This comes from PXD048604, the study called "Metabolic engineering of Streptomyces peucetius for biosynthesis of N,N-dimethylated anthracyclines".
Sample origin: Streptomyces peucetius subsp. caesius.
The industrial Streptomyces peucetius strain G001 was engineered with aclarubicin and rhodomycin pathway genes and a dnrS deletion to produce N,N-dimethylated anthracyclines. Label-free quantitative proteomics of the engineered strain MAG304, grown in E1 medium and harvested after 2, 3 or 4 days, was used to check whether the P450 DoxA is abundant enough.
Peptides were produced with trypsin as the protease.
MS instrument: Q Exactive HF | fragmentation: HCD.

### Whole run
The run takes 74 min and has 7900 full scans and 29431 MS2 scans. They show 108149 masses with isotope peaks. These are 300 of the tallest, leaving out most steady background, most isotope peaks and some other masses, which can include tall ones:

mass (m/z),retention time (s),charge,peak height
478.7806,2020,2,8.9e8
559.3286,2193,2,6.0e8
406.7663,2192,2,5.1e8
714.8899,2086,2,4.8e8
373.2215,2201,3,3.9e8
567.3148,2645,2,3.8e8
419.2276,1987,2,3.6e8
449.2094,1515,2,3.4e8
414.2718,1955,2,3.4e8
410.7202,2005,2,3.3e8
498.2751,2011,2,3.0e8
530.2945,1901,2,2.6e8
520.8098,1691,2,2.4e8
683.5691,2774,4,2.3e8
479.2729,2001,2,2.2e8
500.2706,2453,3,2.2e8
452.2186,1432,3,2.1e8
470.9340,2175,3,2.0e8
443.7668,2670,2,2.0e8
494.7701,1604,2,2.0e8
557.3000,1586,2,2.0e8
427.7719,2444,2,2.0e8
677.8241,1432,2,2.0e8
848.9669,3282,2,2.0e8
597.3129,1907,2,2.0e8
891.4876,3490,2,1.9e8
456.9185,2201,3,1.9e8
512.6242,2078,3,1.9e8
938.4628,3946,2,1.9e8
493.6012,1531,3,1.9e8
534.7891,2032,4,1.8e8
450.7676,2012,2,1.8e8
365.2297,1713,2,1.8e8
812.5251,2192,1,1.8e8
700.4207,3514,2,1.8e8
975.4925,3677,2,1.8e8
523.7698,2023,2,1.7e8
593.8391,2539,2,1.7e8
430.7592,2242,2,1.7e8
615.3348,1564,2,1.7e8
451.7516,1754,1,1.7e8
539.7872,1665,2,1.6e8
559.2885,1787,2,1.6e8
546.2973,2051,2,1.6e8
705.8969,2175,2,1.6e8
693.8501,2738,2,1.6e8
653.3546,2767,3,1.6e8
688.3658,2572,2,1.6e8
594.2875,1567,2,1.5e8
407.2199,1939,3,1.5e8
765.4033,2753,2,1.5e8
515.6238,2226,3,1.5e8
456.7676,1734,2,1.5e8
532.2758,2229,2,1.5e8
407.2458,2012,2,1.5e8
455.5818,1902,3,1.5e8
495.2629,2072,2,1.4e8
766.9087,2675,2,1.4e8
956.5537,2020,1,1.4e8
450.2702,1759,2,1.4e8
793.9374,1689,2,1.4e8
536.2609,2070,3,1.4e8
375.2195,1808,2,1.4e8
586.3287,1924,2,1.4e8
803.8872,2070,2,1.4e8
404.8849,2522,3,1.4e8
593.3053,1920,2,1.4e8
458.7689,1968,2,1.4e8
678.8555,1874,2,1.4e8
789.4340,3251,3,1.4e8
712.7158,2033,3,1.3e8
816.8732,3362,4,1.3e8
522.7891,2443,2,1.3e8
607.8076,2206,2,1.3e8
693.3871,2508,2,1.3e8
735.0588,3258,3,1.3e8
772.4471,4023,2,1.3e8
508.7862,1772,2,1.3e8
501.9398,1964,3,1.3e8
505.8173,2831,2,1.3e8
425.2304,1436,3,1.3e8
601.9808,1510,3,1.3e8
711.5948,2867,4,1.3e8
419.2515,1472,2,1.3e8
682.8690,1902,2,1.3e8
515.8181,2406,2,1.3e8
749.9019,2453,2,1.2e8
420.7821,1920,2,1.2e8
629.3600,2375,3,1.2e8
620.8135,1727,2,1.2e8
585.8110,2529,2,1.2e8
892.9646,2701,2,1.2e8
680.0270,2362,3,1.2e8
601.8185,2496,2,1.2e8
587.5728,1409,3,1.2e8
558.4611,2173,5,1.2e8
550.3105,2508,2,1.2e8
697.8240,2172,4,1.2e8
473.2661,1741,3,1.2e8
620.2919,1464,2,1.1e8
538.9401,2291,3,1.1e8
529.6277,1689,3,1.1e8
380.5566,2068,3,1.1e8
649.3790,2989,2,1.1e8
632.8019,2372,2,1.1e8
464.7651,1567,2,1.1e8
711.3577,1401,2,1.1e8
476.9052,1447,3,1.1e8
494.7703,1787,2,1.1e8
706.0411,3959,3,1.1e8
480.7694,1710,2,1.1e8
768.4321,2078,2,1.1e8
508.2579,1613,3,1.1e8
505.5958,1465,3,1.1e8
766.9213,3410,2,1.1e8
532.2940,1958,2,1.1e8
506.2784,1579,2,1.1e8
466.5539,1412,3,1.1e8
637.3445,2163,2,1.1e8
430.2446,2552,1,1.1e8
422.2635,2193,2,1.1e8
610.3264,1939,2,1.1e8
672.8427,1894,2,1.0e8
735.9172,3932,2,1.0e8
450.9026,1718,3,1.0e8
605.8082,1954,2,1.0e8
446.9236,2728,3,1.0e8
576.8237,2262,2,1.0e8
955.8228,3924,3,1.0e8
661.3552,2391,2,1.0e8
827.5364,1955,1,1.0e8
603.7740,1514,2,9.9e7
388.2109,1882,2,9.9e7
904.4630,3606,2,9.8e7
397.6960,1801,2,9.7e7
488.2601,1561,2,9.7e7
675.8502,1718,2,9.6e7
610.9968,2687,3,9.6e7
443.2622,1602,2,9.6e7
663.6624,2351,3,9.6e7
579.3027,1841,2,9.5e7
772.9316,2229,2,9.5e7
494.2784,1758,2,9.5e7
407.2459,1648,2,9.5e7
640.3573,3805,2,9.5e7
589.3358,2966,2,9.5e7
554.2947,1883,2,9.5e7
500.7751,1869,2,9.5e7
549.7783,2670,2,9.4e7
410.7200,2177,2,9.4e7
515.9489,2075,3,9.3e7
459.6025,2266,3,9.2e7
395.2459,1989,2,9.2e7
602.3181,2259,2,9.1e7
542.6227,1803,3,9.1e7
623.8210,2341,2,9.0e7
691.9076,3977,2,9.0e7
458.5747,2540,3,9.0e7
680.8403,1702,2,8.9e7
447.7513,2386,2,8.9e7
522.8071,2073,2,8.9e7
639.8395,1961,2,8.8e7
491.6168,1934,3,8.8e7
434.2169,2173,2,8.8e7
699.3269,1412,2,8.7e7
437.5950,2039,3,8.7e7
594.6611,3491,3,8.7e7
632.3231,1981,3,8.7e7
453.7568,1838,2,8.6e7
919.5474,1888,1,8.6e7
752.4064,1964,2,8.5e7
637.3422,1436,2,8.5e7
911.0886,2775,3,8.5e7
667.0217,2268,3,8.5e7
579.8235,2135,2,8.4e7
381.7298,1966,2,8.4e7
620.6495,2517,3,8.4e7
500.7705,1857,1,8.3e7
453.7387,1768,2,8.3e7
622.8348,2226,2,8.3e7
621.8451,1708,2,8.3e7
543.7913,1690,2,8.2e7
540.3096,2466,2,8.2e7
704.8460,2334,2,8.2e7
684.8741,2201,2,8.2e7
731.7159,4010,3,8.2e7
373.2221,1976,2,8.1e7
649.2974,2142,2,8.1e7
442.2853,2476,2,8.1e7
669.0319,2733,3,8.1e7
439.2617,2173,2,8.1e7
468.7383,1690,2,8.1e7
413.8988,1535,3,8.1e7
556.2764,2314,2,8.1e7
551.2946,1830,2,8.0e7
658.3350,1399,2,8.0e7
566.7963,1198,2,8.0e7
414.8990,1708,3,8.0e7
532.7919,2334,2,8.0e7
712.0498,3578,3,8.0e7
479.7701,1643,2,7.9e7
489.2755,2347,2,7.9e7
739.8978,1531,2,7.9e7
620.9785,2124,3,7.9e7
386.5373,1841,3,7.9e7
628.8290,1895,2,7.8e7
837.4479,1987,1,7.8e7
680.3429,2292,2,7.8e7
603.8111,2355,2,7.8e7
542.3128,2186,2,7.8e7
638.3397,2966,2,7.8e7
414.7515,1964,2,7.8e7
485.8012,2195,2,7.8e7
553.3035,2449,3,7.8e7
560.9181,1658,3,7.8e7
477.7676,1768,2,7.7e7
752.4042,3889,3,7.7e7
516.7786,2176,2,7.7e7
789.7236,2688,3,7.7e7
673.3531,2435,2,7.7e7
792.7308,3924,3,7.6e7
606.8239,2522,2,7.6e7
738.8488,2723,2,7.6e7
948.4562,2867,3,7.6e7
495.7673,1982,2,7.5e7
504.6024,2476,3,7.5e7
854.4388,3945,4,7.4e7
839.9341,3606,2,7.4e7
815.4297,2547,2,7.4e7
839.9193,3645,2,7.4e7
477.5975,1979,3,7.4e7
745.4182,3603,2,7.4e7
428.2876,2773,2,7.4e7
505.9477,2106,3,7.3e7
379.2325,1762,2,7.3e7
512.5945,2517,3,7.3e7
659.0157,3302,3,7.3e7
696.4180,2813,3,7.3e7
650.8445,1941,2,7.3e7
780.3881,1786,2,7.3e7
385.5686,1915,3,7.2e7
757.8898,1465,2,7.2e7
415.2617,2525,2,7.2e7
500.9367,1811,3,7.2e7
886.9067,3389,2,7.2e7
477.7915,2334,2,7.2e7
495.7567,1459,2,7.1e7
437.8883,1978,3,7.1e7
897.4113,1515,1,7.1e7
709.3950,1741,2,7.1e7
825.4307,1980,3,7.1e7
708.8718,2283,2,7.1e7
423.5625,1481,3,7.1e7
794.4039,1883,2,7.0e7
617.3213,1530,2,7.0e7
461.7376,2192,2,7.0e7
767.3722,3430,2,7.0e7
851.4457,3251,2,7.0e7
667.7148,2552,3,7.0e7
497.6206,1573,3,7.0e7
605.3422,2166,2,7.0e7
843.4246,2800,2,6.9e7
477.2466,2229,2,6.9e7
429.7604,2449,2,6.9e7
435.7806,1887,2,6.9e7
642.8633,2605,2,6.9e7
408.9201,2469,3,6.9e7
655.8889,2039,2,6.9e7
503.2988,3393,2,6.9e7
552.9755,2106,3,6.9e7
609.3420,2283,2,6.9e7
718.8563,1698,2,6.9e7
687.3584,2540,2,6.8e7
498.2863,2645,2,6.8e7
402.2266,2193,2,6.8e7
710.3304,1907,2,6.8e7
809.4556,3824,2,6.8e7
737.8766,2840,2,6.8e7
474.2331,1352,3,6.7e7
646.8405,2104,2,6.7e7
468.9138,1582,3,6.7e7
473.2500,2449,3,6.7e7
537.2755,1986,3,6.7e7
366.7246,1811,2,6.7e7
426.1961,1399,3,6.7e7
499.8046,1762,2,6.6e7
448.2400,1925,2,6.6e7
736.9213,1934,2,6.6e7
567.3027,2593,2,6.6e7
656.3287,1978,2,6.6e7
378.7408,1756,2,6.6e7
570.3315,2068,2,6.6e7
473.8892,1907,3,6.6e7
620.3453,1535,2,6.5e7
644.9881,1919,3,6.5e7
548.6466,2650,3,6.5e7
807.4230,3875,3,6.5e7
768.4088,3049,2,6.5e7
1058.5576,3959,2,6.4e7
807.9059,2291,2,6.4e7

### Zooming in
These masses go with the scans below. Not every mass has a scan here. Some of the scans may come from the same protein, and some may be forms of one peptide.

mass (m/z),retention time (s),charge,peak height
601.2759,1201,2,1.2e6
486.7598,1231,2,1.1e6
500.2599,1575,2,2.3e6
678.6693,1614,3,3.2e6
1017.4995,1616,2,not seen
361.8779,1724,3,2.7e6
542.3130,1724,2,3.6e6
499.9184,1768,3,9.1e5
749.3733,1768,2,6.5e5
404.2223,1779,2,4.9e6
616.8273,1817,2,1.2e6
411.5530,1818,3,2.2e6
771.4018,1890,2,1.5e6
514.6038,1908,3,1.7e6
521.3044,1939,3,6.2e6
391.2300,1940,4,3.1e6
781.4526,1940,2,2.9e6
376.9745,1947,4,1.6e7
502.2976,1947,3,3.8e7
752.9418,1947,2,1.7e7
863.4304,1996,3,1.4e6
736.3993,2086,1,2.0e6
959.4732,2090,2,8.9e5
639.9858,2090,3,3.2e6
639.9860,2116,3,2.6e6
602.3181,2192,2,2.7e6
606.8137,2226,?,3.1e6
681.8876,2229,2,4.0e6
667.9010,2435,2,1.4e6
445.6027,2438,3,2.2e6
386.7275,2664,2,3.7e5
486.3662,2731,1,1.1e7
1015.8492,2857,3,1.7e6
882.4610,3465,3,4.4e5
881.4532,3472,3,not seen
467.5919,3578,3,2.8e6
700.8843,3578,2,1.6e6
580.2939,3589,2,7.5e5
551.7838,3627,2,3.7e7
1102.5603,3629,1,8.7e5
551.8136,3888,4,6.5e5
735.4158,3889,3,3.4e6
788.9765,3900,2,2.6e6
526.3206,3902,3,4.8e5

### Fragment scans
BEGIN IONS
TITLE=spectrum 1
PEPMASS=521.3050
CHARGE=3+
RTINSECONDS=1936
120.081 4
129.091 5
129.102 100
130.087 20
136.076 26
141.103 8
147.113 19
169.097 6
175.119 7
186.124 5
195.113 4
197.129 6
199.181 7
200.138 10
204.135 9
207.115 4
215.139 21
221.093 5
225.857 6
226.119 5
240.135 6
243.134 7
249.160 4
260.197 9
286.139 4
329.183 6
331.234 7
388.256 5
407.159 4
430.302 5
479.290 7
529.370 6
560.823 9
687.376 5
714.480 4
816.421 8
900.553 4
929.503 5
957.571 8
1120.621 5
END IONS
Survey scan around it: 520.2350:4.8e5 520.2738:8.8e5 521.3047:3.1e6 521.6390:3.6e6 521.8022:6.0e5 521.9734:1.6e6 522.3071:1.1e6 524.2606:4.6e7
Matched peaks:
y1-H2O: 129.102
y1-NH3: 130.087
imm. Y: 136.076
y1: 147.113
b2: 200.138
y2: 260.197
b3: 329.183
y3: 331.234
y4: 430.302
y9 2+: 479.290
y5: 529.370
y10 2+: 560.823
y6: 714.480
y8: 900.553
y9: 957.571
Suggested sequence: AKEIYGADK[Carbamidomethyl]VVALK, probability 0.85 / anything else, probability 0.15

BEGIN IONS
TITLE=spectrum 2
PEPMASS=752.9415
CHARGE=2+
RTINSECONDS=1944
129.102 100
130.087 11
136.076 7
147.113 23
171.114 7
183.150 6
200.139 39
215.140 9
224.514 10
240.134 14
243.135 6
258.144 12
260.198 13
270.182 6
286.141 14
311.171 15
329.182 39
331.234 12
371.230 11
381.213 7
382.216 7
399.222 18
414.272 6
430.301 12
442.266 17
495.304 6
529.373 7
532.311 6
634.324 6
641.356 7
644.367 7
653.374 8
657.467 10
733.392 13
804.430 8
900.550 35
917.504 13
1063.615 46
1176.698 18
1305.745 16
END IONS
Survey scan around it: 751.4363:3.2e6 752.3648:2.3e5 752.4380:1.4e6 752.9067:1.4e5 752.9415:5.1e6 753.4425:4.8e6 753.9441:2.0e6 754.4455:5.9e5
Relative to scan 1, the neutral mass is about 57.02 Da lighter. Shared peaks include that scan's b2, b3, y1, y2, y3, y4 and y5. Moved by the same mass, divided by the ion's charge: that scan's y6 to 657.467, y9 to 900.550, y10 2+ to 532.311.
Matched peaks:
y1-H2O: 129.102
y1-NH3: 130.087
imm. Y: 136.076
y1: 147.113
int(VA): 171.114
b2: 200.139
int(EI-CO): 215.140
int(KE-H2O): 240.134
int(EI): 243.135
int(KE): 258.144
y2: 260.198
int(VVA): 270.182
b3-H2O: 311.171
b3: 329.182
y3: 331.234
int(KEI): 371.230
a4: 414.272
y4: 430.301
b4: 442.266
y5: 529.373
y10 2+: 532.311
y12-H2O 2+: 644.367
y12 2+: 653.374
y6: 657.467
b7: 733.392
y9: 900.550
y10: 1063.615
y11: 1176.698
y12: 1305.745
Suggested sequence: AKEIYGADKVVALK, probability 0.99

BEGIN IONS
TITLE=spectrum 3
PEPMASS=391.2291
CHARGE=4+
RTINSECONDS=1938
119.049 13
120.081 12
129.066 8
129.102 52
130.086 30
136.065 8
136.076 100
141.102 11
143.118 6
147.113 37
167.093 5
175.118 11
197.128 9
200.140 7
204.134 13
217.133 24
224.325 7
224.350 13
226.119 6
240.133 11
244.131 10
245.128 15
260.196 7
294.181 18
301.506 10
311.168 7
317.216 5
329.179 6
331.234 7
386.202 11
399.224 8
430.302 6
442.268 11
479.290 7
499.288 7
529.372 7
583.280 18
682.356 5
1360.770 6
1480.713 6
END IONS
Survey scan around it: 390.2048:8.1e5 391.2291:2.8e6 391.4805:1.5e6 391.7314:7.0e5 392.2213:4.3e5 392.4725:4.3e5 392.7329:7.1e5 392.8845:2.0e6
The same neutral mass as scan 1, at another charge and at about the same time. Shared peaks include scan 1's b2, b3, y1, y2, y3, y4, y5 and y9 2+.
Matched peaks:
int(GA): 129.066
y1-H2O: 129.102
y1-NH3: 130.086
imm. Y: 136.076
y1: 147.113
b2: 200.140
y2: 260.196
b3-H2O: 311.168
b3: 329.179
y3: 331.234
y4: 430.302
b4: 442.268
y9 2+: 479.290
int(DK[Carbamidomethyl]VV): 499.288
y5: 529.372
Suggested sequence: AKEIYGADK[Carbamidomethyl]VVALK, probability 0.50 / AKEIYGAD[Carbamidomethyl]KVVALK, probability 0.10 / [Carbamidomethyl]-AKEIYGADKVVALK, probability 0.10 / anything else, probability 0.30
The fragments leave the site open.

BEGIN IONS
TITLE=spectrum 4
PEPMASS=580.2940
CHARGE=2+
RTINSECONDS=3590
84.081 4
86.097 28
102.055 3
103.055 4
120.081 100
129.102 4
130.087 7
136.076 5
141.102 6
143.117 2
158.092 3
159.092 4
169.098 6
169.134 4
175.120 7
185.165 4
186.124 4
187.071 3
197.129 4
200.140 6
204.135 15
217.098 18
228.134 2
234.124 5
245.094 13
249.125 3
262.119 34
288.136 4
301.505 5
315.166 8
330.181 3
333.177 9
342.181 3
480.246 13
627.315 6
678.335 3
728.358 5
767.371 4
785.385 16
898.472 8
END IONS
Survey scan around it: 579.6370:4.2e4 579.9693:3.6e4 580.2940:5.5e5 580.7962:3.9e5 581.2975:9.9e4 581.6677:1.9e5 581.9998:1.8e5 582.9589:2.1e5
Matched peaks:
imm. L/I: 86.097
imm. E: 102.055
imm. F: 120.081
y1-H2O: 186.124
int(NL-CO): 200.140
y1: 204.135
int(NL): 228.134
a2: 234.124
b2-NH3: 245.094
int(TF): 249.125
b2: 262.119
y2-H2O: 315.166
y2: 333.177
y3: 480.246
y4: 627.315
y5: 728.358
y6-H2O: 767.371
y6: 785.385
y7: 898.472
Suggested sequence: FNLGTFFEK[Carbamidomethyl], probability 0.55 / FNLGTFFE[Carbamidomethyl]K, probability 0.15 / anything else, probability 0.30
The fragments leave the site open.

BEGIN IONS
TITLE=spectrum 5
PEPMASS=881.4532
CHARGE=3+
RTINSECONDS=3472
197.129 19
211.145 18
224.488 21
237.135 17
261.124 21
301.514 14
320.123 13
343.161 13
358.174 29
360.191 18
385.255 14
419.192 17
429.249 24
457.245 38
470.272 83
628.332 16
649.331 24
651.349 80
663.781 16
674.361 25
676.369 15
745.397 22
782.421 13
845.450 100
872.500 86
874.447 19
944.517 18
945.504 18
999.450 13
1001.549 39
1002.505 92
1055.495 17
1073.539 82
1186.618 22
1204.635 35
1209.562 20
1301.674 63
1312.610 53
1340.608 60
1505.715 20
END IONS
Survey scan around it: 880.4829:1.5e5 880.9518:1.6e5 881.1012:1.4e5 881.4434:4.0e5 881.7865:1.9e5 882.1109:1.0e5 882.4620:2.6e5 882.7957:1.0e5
Matched peaks:
y3: 385.255
b7: 628.332
y5: 676.369
y7: 872.500
y8: 1001.549
Suggested sequence: TAGAEVVVGTC[Carbamidomethyl]PDLGTIEPVYQPLR, probability 0.60 / anything else, probability 0.40

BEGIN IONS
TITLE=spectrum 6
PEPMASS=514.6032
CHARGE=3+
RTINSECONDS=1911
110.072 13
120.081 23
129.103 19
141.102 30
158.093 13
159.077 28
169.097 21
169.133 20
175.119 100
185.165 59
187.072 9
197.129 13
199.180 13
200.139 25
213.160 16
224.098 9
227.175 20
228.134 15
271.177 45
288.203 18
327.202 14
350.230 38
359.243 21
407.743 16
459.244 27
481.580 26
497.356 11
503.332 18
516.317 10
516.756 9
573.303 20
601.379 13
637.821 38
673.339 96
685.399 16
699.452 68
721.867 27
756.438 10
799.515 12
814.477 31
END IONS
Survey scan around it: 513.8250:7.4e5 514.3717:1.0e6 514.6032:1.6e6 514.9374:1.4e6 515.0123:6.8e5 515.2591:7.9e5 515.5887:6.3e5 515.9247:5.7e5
Matched peaks:
int(PA-CO): 141.102
y1-NH3: 158.093
int(DA-CO): 159.077
int(PA): 169.097
a2: 169.133
y1: 175.119
int(DA): 187.072
b2: 197.129
y2-NH3: 271.177
y2: 288.203
y3: 359.243
y8 2+: 459.244
y13 3+: 481.580
y9 2+: 516.756
y10 2+: 573.303
y11 2+: 637.821
y12 2+: 673.339
y13 2+: 721.867
Suggested sequence: VPAELDAERSDALR, probability 0.99

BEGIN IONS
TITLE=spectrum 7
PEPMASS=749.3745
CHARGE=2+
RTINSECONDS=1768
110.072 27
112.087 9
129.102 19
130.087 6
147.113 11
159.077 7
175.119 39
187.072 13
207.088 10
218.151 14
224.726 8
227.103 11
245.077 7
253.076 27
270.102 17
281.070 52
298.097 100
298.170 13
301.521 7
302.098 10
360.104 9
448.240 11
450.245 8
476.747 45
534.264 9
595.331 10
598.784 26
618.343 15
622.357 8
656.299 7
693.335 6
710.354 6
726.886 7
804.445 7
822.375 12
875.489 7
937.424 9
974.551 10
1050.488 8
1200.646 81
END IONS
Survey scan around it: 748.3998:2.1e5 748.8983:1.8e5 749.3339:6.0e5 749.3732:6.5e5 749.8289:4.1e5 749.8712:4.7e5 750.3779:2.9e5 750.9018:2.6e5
Matched peaks:
imm. H: 110.072
y1-H2O: 129.102
y1-NH3: 130.087
y1: 147.113
int(AS): 159.077
y2: 218.151
int(PE): 227.103
a2: 270.102
b2: 298.097
y4: 448.240
y6: 618.343
y8: 804.445
y9: 875.489
b9: 937.424
y10: 974.551
y12: 1200.646
Suggested sequence: C[Carbamidomethyl]HPEVASVGITEAK, probability 0.99

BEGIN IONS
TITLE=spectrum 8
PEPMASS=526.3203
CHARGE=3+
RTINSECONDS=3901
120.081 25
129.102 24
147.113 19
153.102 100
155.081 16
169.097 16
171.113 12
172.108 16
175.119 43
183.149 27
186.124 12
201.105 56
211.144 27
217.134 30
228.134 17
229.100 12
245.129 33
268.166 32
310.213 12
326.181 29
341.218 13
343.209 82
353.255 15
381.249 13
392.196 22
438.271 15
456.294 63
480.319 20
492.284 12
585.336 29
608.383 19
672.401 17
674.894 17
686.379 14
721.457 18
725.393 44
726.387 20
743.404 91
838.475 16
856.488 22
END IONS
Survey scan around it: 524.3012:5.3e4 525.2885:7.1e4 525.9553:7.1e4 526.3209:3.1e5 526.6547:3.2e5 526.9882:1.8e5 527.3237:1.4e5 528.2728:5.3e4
Matched peaks:
b2-H2O: 153.102
int(GP): 155.081
int(PA): 169.097
b2: 171.113
y3 2+: 172.108
y1: 175.119
int(PL-CO): 183.149
int(PL): 211.144
int(VQ): 228.134
b3: 268.166
int(PLV): 310.213
y3-NH3: 326.181
int(LVQ): 341.218
y3: 343.209
a4: 353.255
b4: 381.249
int(PLVQ): 438.271
y4: 456.294
b5: 480.319
y5: 585.336
b6: 608.383
y6: 686.379
b7: 721.457
y7-H2O: 725.393
y7: 743.404
y8-H2O: 838.475
y8: 856.488
Suggested sequence: LGPLVQLLGTELPAR, probability 0.99

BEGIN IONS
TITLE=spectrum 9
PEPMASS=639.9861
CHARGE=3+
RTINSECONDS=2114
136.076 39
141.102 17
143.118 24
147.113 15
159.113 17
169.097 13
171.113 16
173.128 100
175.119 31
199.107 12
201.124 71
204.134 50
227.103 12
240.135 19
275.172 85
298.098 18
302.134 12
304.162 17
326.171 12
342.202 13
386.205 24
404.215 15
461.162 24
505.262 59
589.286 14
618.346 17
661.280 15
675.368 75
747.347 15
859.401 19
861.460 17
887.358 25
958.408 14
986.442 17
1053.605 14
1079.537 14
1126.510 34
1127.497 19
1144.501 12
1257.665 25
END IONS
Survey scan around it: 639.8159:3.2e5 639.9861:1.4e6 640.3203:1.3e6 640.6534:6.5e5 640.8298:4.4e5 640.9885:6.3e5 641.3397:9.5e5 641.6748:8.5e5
Matched peaks:
imm. Y: 136.076
int(VA-CO): 143.118
int(VA): 171.113
a2: 173.128
int(PE-CO): 199.107
b2: 201.124
y1: 204.134
int(PE): 227.103
y2: 275.172
int(C[Carbamidomethyl]H): 298.098
int(TEA): 302.134
int(PEV): 326.171
y3-H2O: 386.205
y3: 404.215
int(YC[Carbamidomethyl]H): 461.162
y4: 505.262
y5: 618.346
b5: 661.280
y6: 675.368
b8: 986.442
b10-H2O: 1126.510
b10: 1144.501
y12: 1257.665
Suggested sequence: VTYC[Carbamidomethyl]HPEVASVGITEAK[Carbamidomethyl], probability 0.70 / anything else, probability 0.30

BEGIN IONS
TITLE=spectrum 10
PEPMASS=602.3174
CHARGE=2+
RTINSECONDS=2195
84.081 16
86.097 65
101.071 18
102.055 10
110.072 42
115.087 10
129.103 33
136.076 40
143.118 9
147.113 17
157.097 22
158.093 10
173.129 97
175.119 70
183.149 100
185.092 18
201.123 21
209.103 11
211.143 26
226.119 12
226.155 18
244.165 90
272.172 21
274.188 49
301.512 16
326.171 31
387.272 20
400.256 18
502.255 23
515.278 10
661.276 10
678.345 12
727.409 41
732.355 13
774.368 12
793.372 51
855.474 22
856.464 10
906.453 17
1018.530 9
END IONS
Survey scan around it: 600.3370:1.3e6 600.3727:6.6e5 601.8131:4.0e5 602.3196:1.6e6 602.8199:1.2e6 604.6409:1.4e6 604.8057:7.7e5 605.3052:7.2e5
Matched peaks:
imm. K-NH3: 84.081
imm. L/I: 86.097
y1-H2O: 129.103
imm. Y: 136.076
y1: 147.113
int(GV): 157.097
a2: 173.129
int(PI-CO): 183.149
b2: 201.123
int(PI): 211.143
y2-H2O: 226.155
y2: 244.165
int(PID): 326.171
y4: 400.256
y9 2+: 502.255
y5: 515.278
y6: 678.345
y7: 793.372
y8: 906.453
Suggested sequence: TVPIDYDGVPK, probability 0.99

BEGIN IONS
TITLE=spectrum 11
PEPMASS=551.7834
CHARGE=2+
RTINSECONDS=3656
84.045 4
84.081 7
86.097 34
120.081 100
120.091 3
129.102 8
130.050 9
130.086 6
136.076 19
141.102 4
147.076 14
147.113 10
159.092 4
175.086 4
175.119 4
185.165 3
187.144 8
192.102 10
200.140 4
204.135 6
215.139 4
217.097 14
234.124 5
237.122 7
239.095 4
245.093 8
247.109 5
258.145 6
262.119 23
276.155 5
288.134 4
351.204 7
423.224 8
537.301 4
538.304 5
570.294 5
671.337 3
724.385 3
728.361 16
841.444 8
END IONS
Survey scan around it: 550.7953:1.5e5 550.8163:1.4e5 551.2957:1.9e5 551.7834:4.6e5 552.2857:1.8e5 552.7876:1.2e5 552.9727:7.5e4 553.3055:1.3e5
Matched peaks:
imm. E-H2O: 84.045
imm. K-NH3: 84.081
imm. L/I: 86.097
imm. F: 120.081
y1-H2O: 129.102
y1-NH3: 130.086
y1: 147.113
a2: 234.124
b2-NH3: 245.093
y2-H2O: 258.145
b2: 262.119
y2: 276.155
y3: 423.224
y4: 570.294
y5: 671.337
y6: 728.361
y7: 841.444
Suggested sequence: FNLGTFFEK, probability 0.99

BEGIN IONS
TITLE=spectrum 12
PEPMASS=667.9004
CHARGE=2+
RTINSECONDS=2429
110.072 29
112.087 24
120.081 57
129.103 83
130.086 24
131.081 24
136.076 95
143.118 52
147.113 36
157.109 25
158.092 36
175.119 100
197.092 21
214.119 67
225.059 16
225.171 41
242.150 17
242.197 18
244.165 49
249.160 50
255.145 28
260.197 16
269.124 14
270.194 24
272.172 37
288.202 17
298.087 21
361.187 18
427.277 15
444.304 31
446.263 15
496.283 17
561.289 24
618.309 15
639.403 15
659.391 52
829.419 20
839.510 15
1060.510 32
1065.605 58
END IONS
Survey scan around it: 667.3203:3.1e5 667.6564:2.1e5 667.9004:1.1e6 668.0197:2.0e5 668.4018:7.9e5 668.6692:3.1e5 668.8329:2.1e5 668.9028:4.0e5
Matched peaks:
imm. R-NH3: 112.087
y1-H2O: 157.109
y1-NH3: 158.092
y1: 175.119
int(IAG): 242.150
a2: 242.197
y2-NH3: 255.145
b2: 270.194
y2: 272.172
prec-NH3 2+: 659.391
y9: 839.510
y11: 1065.605
Suggested sequence: RIPEVVAIAGGPR, probability 0.90

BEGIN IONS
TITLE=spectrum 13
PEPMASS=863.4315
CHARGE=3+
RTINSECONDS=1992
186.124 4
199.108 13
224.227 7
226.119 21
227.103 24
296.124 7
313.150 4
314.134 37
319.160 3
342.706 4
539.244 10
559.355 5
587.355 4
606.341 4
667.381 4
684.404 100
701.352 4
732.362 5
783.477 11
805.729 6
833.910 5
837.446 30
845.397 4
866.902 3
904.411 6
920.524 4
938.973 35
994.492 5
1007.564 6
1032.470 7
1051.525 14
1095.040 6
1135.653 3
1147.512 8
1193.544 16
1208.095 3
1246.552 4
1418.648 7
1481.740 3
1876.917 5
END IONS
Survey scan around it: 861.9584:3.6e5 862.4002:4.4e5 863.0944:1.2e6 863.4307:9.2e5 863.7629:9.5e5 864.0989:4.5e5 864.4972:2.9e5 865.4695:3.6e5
Matched peaks:
int(PE-CO): 199.108
int(PQ): 226.119
int(PE): 227.103
int(PES-H2O): 296.124
int(SPQ): 313.150
int(PES): 314.134
y6 2+: 342.706
int(PESPQ): 539.244
y5: 587.355
y6-NH3: 667.381
y6: 684.404
y13-NH3 2+: 732.362
y7: 783.477
y22 3+: 805.729
y15 2+: 833.910
y8: 920.524
y17 2+: 938.973
y18-NH3 2+: 994.492
y9: 1007.564
y19 2+: 1051.525
y20 2+: 1095.040
y10: 1135.653
y22 2+: 1208.095
y17: 1876.917
Suggested sequence: TAPESPQPIADDDDKSHVPPLTTR with an M+1 precursor, probability 0.90

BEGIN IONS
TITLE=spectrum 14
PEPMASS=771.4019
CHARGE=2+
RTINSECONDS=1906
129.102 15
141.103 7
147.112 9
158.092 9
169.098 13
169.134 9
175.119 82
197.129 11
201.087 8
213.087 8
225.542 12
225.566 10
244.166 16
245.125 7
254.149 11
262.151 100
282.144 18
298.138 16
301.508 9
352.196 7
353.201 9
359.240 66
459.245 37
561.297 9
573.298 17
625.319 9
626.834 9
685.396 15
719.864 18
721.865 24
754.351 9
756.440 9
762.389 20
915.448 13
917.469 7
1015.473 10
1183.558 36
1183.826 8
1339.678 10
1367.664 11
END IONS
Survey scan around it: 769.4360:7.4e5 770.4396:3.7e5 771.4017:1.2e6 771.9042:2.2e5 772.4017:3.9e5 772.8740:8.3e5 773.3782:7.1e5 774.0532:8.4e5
Same neutral mass as scan 6, in a different charge state and at about the same time. The peaks in common include scan 6's b2, y1, y3, y8 2+, y10 2+ and y13 2+.
Matched peaks:
int(PA-CO): 141.103
y1-NH3: 158.092
int(PA): 169.098
a2: 169.134
y1: 175.119
b2: 197.129
int(AE): 201.087
int(PAE): 298.138
y3: 359.240
y8 2+: 459.245
y5: 561.297
y10 2+: 573.298
b6: 625.319
y13 2+: 721.865
prec-H2O 2+: 762.389
y8: 917.469
y9-NH3: 1015.473
b11: 1183.558
a13: 1339.678
b13: 1367.664
Suggested sequence: VPAELDAERSDALR, probability 0.99

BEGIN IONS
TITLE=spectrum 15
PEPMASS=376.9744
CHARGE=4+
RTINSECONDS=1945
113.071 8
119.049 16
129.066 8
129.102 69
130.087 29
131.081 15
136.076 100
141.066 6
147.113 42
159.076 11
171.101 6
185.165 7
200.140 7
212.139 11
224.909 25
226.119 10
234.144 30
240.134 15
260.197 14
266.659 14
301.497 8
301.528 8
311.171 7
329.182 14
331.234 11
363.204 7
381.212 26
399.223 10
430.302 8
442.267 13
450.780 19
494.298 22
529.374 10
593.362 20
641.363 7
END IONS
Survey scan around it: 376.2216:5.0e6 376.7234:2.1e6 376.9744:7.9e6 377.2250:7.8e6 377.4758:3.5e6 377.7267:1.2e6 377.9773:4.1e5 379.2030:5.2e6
Same neutral mass as scan 2, at another charge and at about the same time. The peaks in common include that scan's b2, b3, b4, y1, y2, y3, y4 and y5.
Matched peaks:
int(GA): 129.066
y1-H2O: 129.102
y1-NH3: 130.087
imm. Y: 136.076
y1: 147.113
b2: 200.140
y2: 260.197
b3-H2O: 311.171
b3: 329.182
y3: 331.234
y4: 430.302
b4: 442.267
y9 2+: 450.780
y5: 529.374
Suggested sequence: AKEIYGADKVVALK, probability 0.99

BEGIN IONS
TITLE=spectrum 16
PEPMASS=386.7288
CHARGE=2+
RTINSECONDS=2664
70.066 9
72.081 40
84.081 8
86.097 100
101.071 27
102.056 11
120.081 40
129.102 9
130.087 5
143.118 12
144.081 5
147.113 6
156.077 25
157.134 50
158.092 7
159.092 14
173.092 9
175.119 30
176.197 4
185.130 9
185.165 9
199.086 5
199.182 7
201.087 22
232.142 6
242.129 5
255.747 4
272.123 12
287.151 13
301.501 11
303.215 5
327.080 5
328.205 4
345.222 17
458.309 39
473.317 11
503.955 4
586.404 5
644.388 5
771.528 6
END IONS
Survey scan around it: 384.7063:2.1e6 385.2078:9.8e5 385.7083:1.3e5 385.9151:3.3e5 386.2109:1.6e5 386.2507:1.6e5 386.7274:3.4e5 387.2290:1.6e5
Matched peaks: none
Suggested sequence: not identified

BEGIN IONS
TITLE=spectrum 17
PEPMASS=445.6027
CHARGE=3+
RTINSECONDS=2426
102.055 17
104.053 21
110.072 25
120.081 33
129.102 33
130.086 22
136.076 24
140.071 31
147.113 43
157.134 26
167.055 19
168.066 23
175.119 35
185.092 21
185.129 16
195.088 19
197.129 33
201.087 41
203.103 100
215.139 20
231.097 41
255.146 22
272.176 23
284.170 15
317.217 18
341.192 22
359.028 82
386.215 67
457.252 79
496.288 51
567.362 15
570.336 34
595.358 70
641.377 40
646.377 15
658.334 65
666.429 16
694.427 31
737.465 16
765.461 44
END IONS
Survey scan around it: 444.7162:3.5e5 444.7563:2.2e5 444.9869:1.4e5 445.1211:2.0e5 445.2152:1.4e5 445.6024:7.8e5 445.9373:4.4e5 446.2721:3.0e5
Matched peaks:
imm. E: 102.055
y1: 175.119
y2-NH3: 255.146
y4: 386.215
y5: 457.252
b4: 496.288
a5: 567.362
y6: 570.336
b5: 595.358
y7: 641.377
a6: 666.429
b6: 694.427
a7: 737.465
b7: 765.461
Suggested sequence: RIPEVVAIAGGPR, probability 0.99

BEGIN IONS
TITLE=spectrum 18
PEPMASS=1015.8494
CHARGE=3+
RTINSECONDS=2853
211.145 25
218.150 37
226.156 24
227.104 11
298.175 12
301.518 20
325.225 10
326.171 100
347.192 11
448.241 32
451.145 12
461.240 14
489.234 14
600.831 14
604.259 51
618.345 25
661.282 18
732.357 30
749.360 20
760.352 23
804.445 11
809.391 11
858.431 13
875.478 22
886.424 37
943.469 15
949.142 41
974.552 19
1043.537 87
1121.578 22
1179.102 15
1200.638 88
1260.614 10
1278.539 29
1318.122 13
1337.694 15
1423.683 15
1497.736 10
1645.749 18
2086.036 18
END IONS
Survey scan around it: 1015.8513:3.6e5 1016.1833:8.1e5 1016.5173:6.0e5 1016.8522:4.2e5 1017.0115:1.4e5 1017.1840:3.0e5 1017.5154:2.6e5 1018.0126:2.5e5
Against scan 7, the neutral mass is about 1547.79 Da heavier. Recurring here: that scan's y2, y4, y6, y8, y9, y10 and y12.
Matched peaks:
int(PI): 211.145
y2: 218.150
int(PK): 226.156
int(PE): 227.104
b3: 298.175
int(VPK): 325.225
int(PID): 326.171
y3: 347.192
y4: 448.241
int(DYDG): 451.145
int(PIDY): 489.234
y12 2+: 600.831
int(PIDYD): 604.259
y6: 618.345
int(PIDYDG): 661.282
y14 2+: 749.360
y8: 804.445
y9: 875.478
y26 3+: 949.142
y10: 974.552
y19 2+: 1043.537
y21 2+: 1121.578
y22 2+: 1179.102
y12: 1200.638
y23 2+: 1260.614
y24 2+: 1318.122
y13: 1337.694
y14: 1497.736
y19: 2086.036
Suggested sequence: TVPIDYDGVPKVTYC[Carbamidomethyl]HPEVASVGITEAK, probability 0.99

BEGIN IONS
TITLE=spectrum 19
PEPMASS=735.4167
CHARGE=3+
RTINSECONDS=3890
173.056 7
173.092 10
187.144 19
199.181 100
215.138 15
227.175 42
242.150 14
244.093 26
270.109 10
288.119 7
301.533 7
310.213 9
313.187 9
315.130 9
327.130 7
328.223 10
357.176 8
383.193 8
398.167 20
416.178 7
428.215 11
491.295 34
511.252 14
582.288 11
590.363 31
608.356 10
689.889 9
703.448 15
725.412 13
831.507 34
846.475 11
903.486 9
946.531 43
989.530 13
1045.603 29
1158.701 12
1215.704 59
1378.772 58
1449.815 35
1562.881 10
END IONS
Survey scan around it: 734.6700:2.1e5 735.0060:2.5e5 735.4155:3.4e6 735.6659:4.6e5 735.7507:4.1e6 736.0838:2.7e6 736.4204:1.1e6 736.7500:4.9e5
Matched peaks:
int(DG): 173.056
int(TA): 173.092
int(LT-CO): 187.144
a2: 199.181
int(LT): 215.138
b2: 227.175
int(QI): 242.150
int(DQ): 244.093
int(TAD-H2O): 270.109
int(TAD): 288.119
b3-H2O: 310.213
int(GALA): 313.187
int(ADGA): 315.130
b3: 328.223
int(DQI): 357.176
y4: 491.295
y5: 590.363
y11 2+: 608.356
y12 2+: 689.889
y6: 703.448
y13 2+: 725.412
y7: 831.507
y17 2+: 903.486
y8: 946.531
b10: 989.530
y9: 1045.603
y11: 1215.704
y12: 1378.772
y13: 1449.815
y14: 1562.881
Suggested sequence: ILTADGALAYGLVDQIVSTRK, probability 0.99

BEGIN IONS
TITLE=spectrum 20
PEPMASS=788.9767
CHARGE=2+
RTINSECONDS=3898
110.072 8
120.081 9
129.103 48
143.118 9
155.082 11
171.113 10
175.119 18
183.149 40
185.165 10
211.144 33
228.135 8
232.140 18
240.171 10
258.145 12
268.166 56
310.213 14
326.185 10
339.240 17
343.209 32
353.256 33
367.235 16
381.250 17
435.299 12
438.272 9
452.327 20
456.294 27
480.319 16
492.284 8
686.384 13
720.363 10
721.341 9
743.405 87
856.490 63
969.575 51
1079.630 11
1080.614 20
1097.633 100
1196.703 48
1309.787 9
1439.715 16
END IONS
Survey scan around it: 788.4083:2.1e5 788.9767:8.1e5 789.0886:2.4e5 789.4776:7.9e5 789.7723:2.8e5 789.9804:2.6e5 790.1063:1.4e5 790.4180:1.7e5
The same neutral mass as scan 8, in a different charge state and at about the same time. Shared peaks include that scan's b4, b5, y1, y3, y4, y6, y7 and y8.
Matched peaks:
a2: 143.118
int(GP): 155.082
b2: 171.113
y1: 175.119
int(PL-CO): 183.149
int(PL): 211.144
int(VQ): 228.135
a3: 240.171
b3: 268.166
int(PLV): 310.213
y3-NH3: 326.185
y3: 343.209
a4: 353.256
int(GPLV): 367.235
b4: 381.250
int(PLVQ): 438.272
a5: 452.327
y4: 456.294
b5: 480.319
y6: 686.384
y7: 743.405
y8: 856.490
y9: 969.575
y10-H2O: 1079.630
y10-NH3: 1080.614
y10: 1097.633
y11: 1196.703
y12: 1309.787
Suggested sequence: LGPLVQLLGTELPAR, probability 0.99

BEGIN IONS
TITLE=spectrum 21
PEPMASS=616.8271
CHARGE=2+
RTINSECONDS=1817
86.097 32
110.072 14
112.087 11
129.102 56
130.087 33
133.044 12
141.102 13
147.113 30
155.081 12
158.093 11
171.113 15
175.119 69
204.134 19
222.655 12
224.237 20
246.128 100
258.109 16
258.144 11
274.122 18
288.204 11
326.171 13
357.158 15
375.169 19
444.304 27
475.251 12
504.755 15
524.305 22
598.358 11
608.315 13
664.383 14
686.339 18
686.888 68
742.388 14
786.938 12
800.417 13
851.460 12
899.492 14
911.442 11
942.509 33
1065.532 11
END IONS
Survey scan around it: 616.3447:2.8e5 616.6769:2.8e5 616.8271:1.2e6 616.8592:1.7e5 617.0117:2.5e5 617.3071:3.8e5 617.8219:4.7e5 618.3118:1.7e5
Matched peaks:
imm. L/I: 86.097
imm. R-NH3: 112.087
a1: 133.044
y1-NH3: 158.093
y1: 175.119
a2: 246.128
b2: 274.122
y2: 288.204
b3-H2O: 357.158
b3: 375.169
y3: 444.304
prec-NH3 2+: 608.315
y6-NH3: 742.388
y8-NH3: 942.509
Suggested sequence: C[Carbamidomethyl]ITVEADRLR, probability 0.99

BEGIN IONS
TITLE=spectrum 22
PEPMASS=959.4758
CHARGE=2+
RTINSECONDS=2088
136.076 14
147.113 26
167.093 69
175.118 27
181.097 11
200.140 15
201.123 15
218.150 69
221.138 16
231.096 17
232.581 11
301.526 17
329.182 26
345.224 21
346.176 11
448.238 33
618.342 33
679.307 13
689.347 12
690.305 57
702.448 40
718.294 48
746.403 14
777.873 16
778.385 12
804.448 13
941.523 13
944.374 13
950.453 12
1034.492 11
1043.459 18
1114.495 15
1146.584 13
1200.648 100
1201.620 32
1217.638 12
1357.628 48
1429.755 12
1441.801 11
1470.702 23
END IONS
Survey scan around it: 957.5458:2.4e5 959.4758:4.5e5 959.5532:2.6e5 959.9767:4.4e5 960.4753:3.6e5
Compared with scan 7, the neutral mass is about 420.20 Da heavier. Recurring here: that scan's y1, y2, y4, y6, y8 and y12. Shifted by that mass: that scan's b2 to 718.294 (b5 here), b9 to 1357.628 (b12 here).
Matched peaks:
imm. Y: 136.076
y1: 147.113
y2-H2O: 200.140
b2: 201.123
y2: 218.150
int(TE): 231.096
y3-H2O: 329.182
b3-H2O: 346.176
y4: 448.238
y6: 618.342
b12 2+: 679.307
y13-NH3 2+: 689.347
a5: 690.305
b5: 718.294
y14 2+: 777.873
y8: 804.448
prec-H2O 2+: 950.453
b8: 1043.459
b9: 1114.495
y12: 1200.648
b12: 1357.628
b13: 1470.702
Suggested sequence: VTYC[Carbamidomethyl]H[Carbamidomethyl]PEVASVGITEAK, probability 0.90

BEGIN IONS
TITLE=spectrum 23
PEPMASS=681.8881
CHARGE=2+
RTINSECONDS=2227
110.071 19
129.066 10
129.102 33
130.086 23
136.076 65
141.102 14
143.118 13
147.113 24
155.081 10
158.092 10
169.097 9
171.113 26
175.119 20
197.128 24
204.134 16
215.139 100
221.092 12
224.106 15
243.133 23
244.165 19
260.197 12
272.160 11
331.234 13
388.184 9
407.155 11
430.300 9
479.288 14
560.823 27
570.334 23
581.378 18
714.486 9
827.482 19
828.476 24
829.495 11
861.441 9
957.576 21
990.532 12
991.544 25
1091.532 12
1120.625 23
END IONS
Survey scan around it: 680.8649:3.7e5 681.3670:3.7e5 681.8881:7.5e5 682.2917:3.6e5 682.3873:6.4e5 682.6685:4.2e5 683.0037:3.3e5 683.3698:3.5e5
Compared with scan 2, this peptide measures about 142.11 Da lighter. Shared peaks include that scan's y1, y2, y3 and y4.
Matched peaks:
int(GA): 129.066
y1-H2O: 129.102
y1-NH3: 130.086
imm. Y: 136.076
int(VA-CO): 143.118
y1: 147.113
int(VA): 171.113
a2: 215.139
int(YG): 221.092
b2: 243.133
y2: 260.197
y3: 331.234
b3-H2O: 388.184
int(YGAD): 407.155
y4: 430.300
y9 2+: 479.288
y10 2+: 560.823
y6: 714.486
y9: 957.576
y10: 1120.625
Suggested sequence: EIYGADK[Carbamidomethyl]VVALK, probability 0.75 / anything else, probability 0.25

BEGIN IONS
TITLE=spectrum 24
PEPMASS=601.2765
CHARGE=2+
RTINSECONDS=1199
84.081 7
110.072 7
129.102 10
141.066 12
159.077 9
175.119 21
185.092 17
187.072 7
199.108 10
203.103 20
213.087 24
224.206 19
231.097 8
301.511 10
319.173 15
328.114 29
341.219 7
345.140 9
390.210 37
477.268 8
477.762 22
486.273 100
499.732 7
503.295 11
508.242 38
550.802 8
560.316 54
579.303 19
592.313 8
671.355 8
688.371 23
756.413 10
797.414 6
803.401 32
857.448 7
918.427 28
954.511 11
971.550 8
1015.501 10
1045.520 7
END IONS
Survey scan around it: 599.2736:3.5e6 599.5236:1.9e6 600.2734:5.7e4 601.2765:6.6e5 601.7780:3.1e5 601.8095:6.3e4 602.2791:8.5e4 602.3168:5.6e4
Matched peaks:
a2: 159.077
y1: 175.119
int(DP-CO): 185.092
b2: 187.072
int(DP): 213.087
y3: 319.173
int(DPD): 328.114
y4: 390.210
y10-NH3 2+: 499.732
y5: 503.295
y10 2+: 508.242
y6: 560.316
y7: 688.371
y8: 803.401
y9: 918.427
Suggested sequence: ADPDDQGIASGR, probability 0.99

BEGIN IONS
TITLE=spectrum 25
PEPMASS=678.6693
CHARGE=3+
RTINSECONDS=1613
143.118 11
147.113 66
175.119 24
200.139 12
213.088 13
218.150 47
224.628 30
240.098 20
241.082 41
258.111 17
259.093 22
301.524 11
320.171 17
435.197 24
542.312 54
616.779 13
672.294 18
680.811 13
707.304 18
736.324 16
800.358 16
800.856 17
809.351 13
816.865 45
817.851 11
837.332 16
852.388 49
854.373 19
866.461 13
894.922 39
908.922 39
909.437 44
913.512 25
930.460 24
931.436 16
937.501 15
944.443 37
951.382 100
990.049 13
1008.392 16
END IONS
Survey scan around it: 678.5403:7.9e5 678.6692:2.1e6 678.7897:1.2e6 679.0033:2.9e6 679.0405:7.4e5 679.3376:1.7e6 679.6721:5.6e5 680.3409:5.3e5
Matched peaks:
y1: 147.113
y2-H2O: 200.139
y2: 218.150
int(QE-H2O): 240.098
int(EE-H2O): 241.082
int(QE): 258.111
int(EE): 259.093
b2: 320.171
b3: 435.197
y10 2+: 542.312
b6: 707.304
b14 2+: 816.865
b15 2+: 852.388
b16 2+: 908.922
y8: 913.512
b17 2+: 944.443
b8: 951.382
b9: 1008.392
Suggested sequence: YRDGSQEN[Deamidated]GIPREEALAK, probability 0.90

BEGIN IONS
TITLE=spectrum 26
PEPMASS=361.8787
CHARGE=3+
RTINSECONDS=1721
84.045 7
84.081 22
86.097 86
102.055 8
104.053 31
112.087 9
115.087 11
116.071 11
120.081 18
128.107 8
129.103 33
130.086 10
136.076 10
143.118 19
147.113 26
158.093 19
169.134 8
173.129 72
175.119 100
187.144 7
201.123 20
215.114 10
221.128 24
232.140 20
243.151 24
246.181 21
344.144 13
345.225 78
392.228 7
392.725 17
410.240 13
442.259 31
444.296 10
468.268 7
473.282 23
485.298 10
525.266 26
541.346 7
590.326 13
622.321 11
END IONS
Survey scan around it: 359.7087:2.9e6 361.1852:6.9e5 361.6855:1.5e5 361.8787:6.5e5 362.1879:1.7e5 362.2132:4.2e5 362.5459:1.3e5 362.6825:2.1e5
Matched peaks:
imm. E-H2O: 84.045
imm. K-NH3: 84.081
imm. L/I: 86.097
a1: 102.055
imm. R-NH3: 112.087
y1-NH3: 158.093
y1: 175.119
y2-NH3: 215.114
y2: 232.140
y3: 345.225
b4-H2O: 410.240
y4: 444.296
b5-H2O: 525.266
y5: 541.346
b6-H2O: 622.321
Suggested sequence: EGKLDPVIGR, probability 0.90

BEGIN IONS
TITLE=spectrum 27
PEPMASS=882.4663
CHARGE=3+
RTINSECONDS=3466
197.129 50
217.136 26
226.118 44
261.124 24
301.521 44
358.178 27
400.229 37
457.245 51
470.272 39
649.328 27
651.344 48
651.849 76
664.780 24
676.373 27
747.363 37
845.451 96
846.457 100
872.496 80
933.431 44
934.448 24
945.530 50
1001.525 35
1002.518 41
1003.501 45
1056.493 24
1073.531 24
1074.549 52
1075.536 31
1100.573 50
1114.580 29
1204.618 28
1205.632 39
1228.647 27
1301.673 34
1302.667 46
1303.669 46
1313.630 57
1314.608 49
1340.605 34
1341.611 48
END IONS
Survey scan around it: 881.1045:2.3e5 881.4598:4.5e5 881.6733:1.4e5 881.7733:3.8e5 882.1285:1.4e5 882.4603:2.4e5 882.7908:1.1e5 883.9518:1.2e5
Matched peaks:
y5: 676.373
y7: 872.496
y8: 1001.525
Suggested sequence: TAGAEVVVGTC[Carbamidomethyl]PDLGTIEPVYQPLR with an M+3 precursor, probability 0.60 / anything else, probability 0.40

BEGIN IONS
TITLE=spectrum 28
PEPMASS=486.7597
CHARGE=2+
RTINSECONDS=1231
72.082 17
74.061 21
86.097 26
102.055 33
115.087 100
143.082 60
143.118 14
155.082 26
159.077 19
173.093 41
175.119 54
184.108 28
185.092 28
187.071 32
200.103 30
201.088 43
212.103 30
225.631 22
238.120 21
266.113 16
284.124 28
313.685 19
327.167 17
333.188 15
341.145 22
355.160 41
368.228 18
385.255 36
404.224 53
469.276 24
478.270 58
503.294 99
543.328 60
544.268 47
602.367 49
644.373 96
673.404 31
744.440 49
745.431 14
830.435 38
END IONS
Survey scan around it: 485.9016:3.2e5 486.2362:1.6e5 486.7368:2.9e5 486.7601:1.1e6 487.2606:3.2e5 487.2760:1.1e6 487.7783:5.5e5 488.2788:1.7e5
Matched peaks:
imm. T: 74.061
imm. L/I: 86.097
imm. E: 102.055
a2: 115.087
b2: 143.082
y1: 175.119
b3: 200.103
y6-H2O 2+: 313.685
y3-NH3: 368.228
y3: 385.255
y4-NH3: 469.276
y5: 543.328
y6: 644.373
y8: 830.435
Suggested sequence: AAGETGTPIR, probability 0.99
Another precursor seems to contribute: QTAAVVATGR (2+, m/z 487.28): y3 333.188, y4 404.224, y5 503.294, y8 744.440

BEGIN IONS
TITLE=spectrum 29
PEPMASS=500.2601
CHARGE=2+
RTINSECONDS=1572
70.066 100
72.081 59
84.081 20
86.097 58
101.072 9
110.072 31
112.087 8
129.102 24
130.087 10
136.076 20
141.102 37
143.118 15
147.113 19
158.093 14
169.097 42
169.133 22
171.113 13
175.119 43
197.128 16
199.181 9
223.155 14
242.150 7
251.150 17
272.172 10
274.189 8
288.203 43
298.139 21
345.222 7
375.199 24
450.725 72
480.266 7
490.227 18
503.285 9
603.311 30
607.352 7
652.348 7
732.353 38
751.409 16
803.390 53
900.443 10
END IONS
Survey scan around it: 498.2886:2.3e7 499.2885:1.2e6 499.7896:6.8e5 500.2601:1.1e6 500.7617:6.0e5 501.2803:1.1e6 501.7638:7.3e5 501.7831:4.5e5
Relative to scan 6, the neutral mass is about 542.28 Da lighter. Shared peaks include that scan's b2 and y1. Shifted by that mass, divided by the ion's charge: scan 6's y13 2+ to 450.725 (y8 2+ here).
Matched peaks:
imm. P: 70.066
imm. V: 72.081
imm. L/I: 86.097
imm. R-NH3: 112.087
int(PA-CO): 141.102
y1-NH3: 158.093
int(PA): 169.097
a2: 169.133
y1: 175.119
b2: 197.128
int(PAE): 298.139
y3: 375.199
y8 2+: 450.725
y4: 490.227
y5: 603.311
y6: 732.353
y7: 803.390
y8: 900.443
Suggested sequence: VPAELDAER, probability 0.99

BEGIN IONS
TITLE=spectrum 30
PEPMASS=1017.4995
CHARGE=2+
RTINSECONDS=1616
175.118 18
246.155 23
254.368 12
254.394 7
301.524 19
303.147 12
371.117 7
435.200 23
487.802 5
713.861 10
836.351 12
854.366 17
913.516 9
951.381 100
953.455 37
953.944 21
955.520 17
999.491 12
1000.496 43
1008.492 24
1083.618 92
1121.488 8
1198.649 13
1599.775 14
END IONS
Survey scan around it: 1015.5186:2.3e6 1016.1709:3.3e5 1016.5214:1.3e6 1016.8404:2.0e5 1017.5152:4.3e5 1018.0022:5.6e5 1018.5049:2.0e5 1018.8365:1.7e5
The same neutral mass as scan 25, in a different charge state and at about the same time. Shared peaks include scan 25's b3, b8 and y8.
Matched peaks:
b2-NH3: 303.147
b3: 435.200
b7: 836.351
y8: 913.516
b8: 951.381
prec-H2O 2+: 1008.492
y10: 1083.618
b10: 1121.488
y11: 1198.649
Suggested sequence: YRDGSQEN[Deamidated]GIPREEALAK, probability 0.60 / anything else, probability 0.40

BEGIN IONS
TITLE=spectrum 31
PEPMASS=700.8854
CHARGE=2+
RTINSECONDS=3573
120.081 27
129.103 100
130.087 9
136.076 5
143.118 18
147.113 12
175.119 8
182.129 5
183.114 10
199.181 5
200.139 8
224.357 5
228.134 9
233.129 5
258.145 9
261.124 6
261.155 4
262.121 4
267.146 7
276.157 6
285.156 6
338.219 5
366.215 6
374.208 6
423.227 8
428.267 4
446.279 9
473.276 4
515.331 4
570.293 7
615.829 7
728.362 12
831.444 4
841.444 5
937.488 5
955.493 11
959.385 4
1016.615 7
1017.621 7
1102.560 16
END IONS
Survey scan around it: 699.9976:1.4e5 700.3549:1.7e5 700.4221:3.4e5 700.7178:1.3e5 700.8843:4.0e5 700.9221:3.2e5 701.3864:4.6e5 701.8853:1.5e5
Against scan 11, the neutral mass is about 298.20 Da heavier. Shared peaks include scan 11's y1, y2, y3, y4, y6 and y7.
Matched peaks:
imm. F: 120.081
y1-H2O: 129.103
y1-NH3: 130.087
a2: 143.118
y1: 147.113
int(NL-CO): 200.139
int(NL): 228.134
y2-H2O: 258.145
int(FN): 262.121
y2: 276.157
int(NLG): 285.156
y3: 423.227
b4-H2O: 428.267
b4: 446.279
y4: 570.293
y10 2+: 615.829
y6: 728.362
y7: 841.444
y8-H2O: 937.488
y8: 955.493
y9: 1102.560
Suggested sequence: GIKFNLGTFFEK, probability 0.99

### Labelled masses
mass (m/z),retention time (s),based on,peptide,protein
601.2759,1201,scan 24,ADPDDQGIASGR,Sugar-binding domain-containing protein (A0ABY6IHC4)
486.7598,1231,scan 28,AAGETGTPIR,-
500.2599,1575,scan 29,VPAELDAER,Sugar-binding domain-containing protein (A0ABY6IHC4)
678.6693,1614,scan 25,YRDGSQEN[Deamidated]GIPREEALAK,-
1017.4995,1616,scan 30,YRDGSQEN[Deamidated]GIPREEALAK (uncertain),-
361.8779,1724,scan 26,EGKLDPVIGR,-
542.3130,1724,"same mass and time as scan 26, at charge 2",EGKLDPVIGR,-
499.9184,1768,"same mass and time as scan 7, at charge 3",C[Carbamidomethyl]HPEVASVGITEAK,lpdA
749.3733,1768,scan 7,C[Carbamidomethyl]HPEVASVGITEAK,lpdA
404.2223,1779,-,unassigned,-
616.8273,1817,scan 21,C[Carbamidomethyl]ITVEADRLR,Sugar-binding domain-containing protein (A0ABY6IHC4)
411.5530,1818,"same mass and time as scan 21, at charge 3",C[Carbamidomethyl]ITVEADRLR,Sugar-binding domain-containing protein (A0ABY6IHC4)
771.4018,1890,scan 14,VPAELDAERSDALR,Sugar-binding domain-containing protein (A0ABY6IHC4)
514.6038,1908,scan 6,VPAELDAERSDALR,Sugar-binding domain-containing protein (A0ABY6IHC4)
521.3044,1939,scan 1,AKEIYGADK[Carbamidomethyl]VVALK,lpdA
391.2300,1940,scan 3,AKEIYGADK[Carbamidomethyl]VVALK (uncertain),"lpdA, if the peptide is right"
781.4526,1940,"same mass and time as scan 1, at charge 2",AKEIYGADK[Carbamidomethyl]VVALK,lpdA
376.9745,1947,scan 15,AKEIYGADKVVALK,lpdA
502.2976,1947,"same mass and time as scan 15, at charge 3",AKEIYGADKVVALK,lpdA
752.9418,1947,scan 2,AKEIYGADKVVALK,lpdA
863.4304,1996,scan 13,TAPESPQPIADDDDKSHVPPLTTR with an M+1 precursor,-
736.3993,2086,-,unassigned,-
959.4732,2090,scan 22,VTYC[Carbamidomethyl]H[Carbamidomethyl]PEVASVGITEAK,lpdA
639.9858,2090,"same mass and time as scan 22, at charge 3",VTYC[Carbamidomethyl]H[Carbamidomethyl]PEVASVGITEAK,lpdA
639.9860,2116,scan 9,VTYC[Carbamidomethyl]HPEVASVGITEAK[Carbamidomethyl] (uncertain),"lpdA, if the peptide is right"
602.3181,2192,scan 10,TVPIDYDGVPK,lpdA
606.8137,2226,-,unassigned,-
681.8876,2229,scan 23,EIYGADK[Carbamidomethyl]VVALK (uncertain),"lpdA, if the peptide is right"
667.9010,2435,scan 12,RIPEVVAIAGGPR,Sugar-binding domain-containing protein (A0ABY6IHC4)
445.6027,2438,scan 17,RIPEVVAIAGGPR,Sugar-binding domain-containing protein (A0ABY6IHC4)
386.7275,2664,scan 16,unassigned,-
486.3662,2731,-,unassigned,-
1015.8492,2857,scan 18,TVPIDYDGVPKVTYC[Carbamidomethyl]HPEVASVGITEAK,lpdA
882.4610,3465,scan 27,TAGAEVVVGTC[Carbamidomethyl]PDLGTIEPVYQPLR with an M+3 precursor (uncertain),-
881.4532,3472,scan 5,TAGAEVVVGTC[Carbamidomethyl]PDLGTIEPVYQPLR (uncertain),-
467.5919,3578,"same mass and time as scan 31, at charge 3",GIKFNLGTFFEK,lpdA
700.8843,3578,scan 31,GIKFNLGTFFEK,lpdA
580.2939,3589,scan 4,FNLGTFFEK[Carbamidomethyl] (uncertain),"lpdA, if the peptide is right"
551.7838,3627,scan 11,FNLGTFFEK,lpdA
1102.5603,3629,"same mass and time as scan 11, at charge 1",FNLGTFFEK,lpdA
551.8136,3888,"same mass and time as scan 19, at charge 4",ILTADGALAYGLVDQIVSTRK,-
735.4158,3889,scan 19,ILTADGALAYGLVDQIVSTRK,-
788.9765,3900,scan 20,LGPLVQLLGTELPAR,-
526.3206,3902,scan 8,LGPLVQLLGTELPAR,-

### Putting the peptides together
- Scans 1, 2, 7, 10, 11, 15, 18, 22 and 31: 7 peptides of Dihydrolipoyl dehydrogenase (lpdA, A0ABY6I409). These scans cover residues 227-238 and 333-374 of its 462 residues. Scans 3, 4, 9 and 23 may belong here too.
- Scans 6, 12, 14, 17, 21, 24 and 29: 5 peptides of Sugar-binding domain-containing protein (OGH68_05990, A0ABY6IHC4). These scans cover residues 56-69, 260-282 and 323-334 of its 334 residues.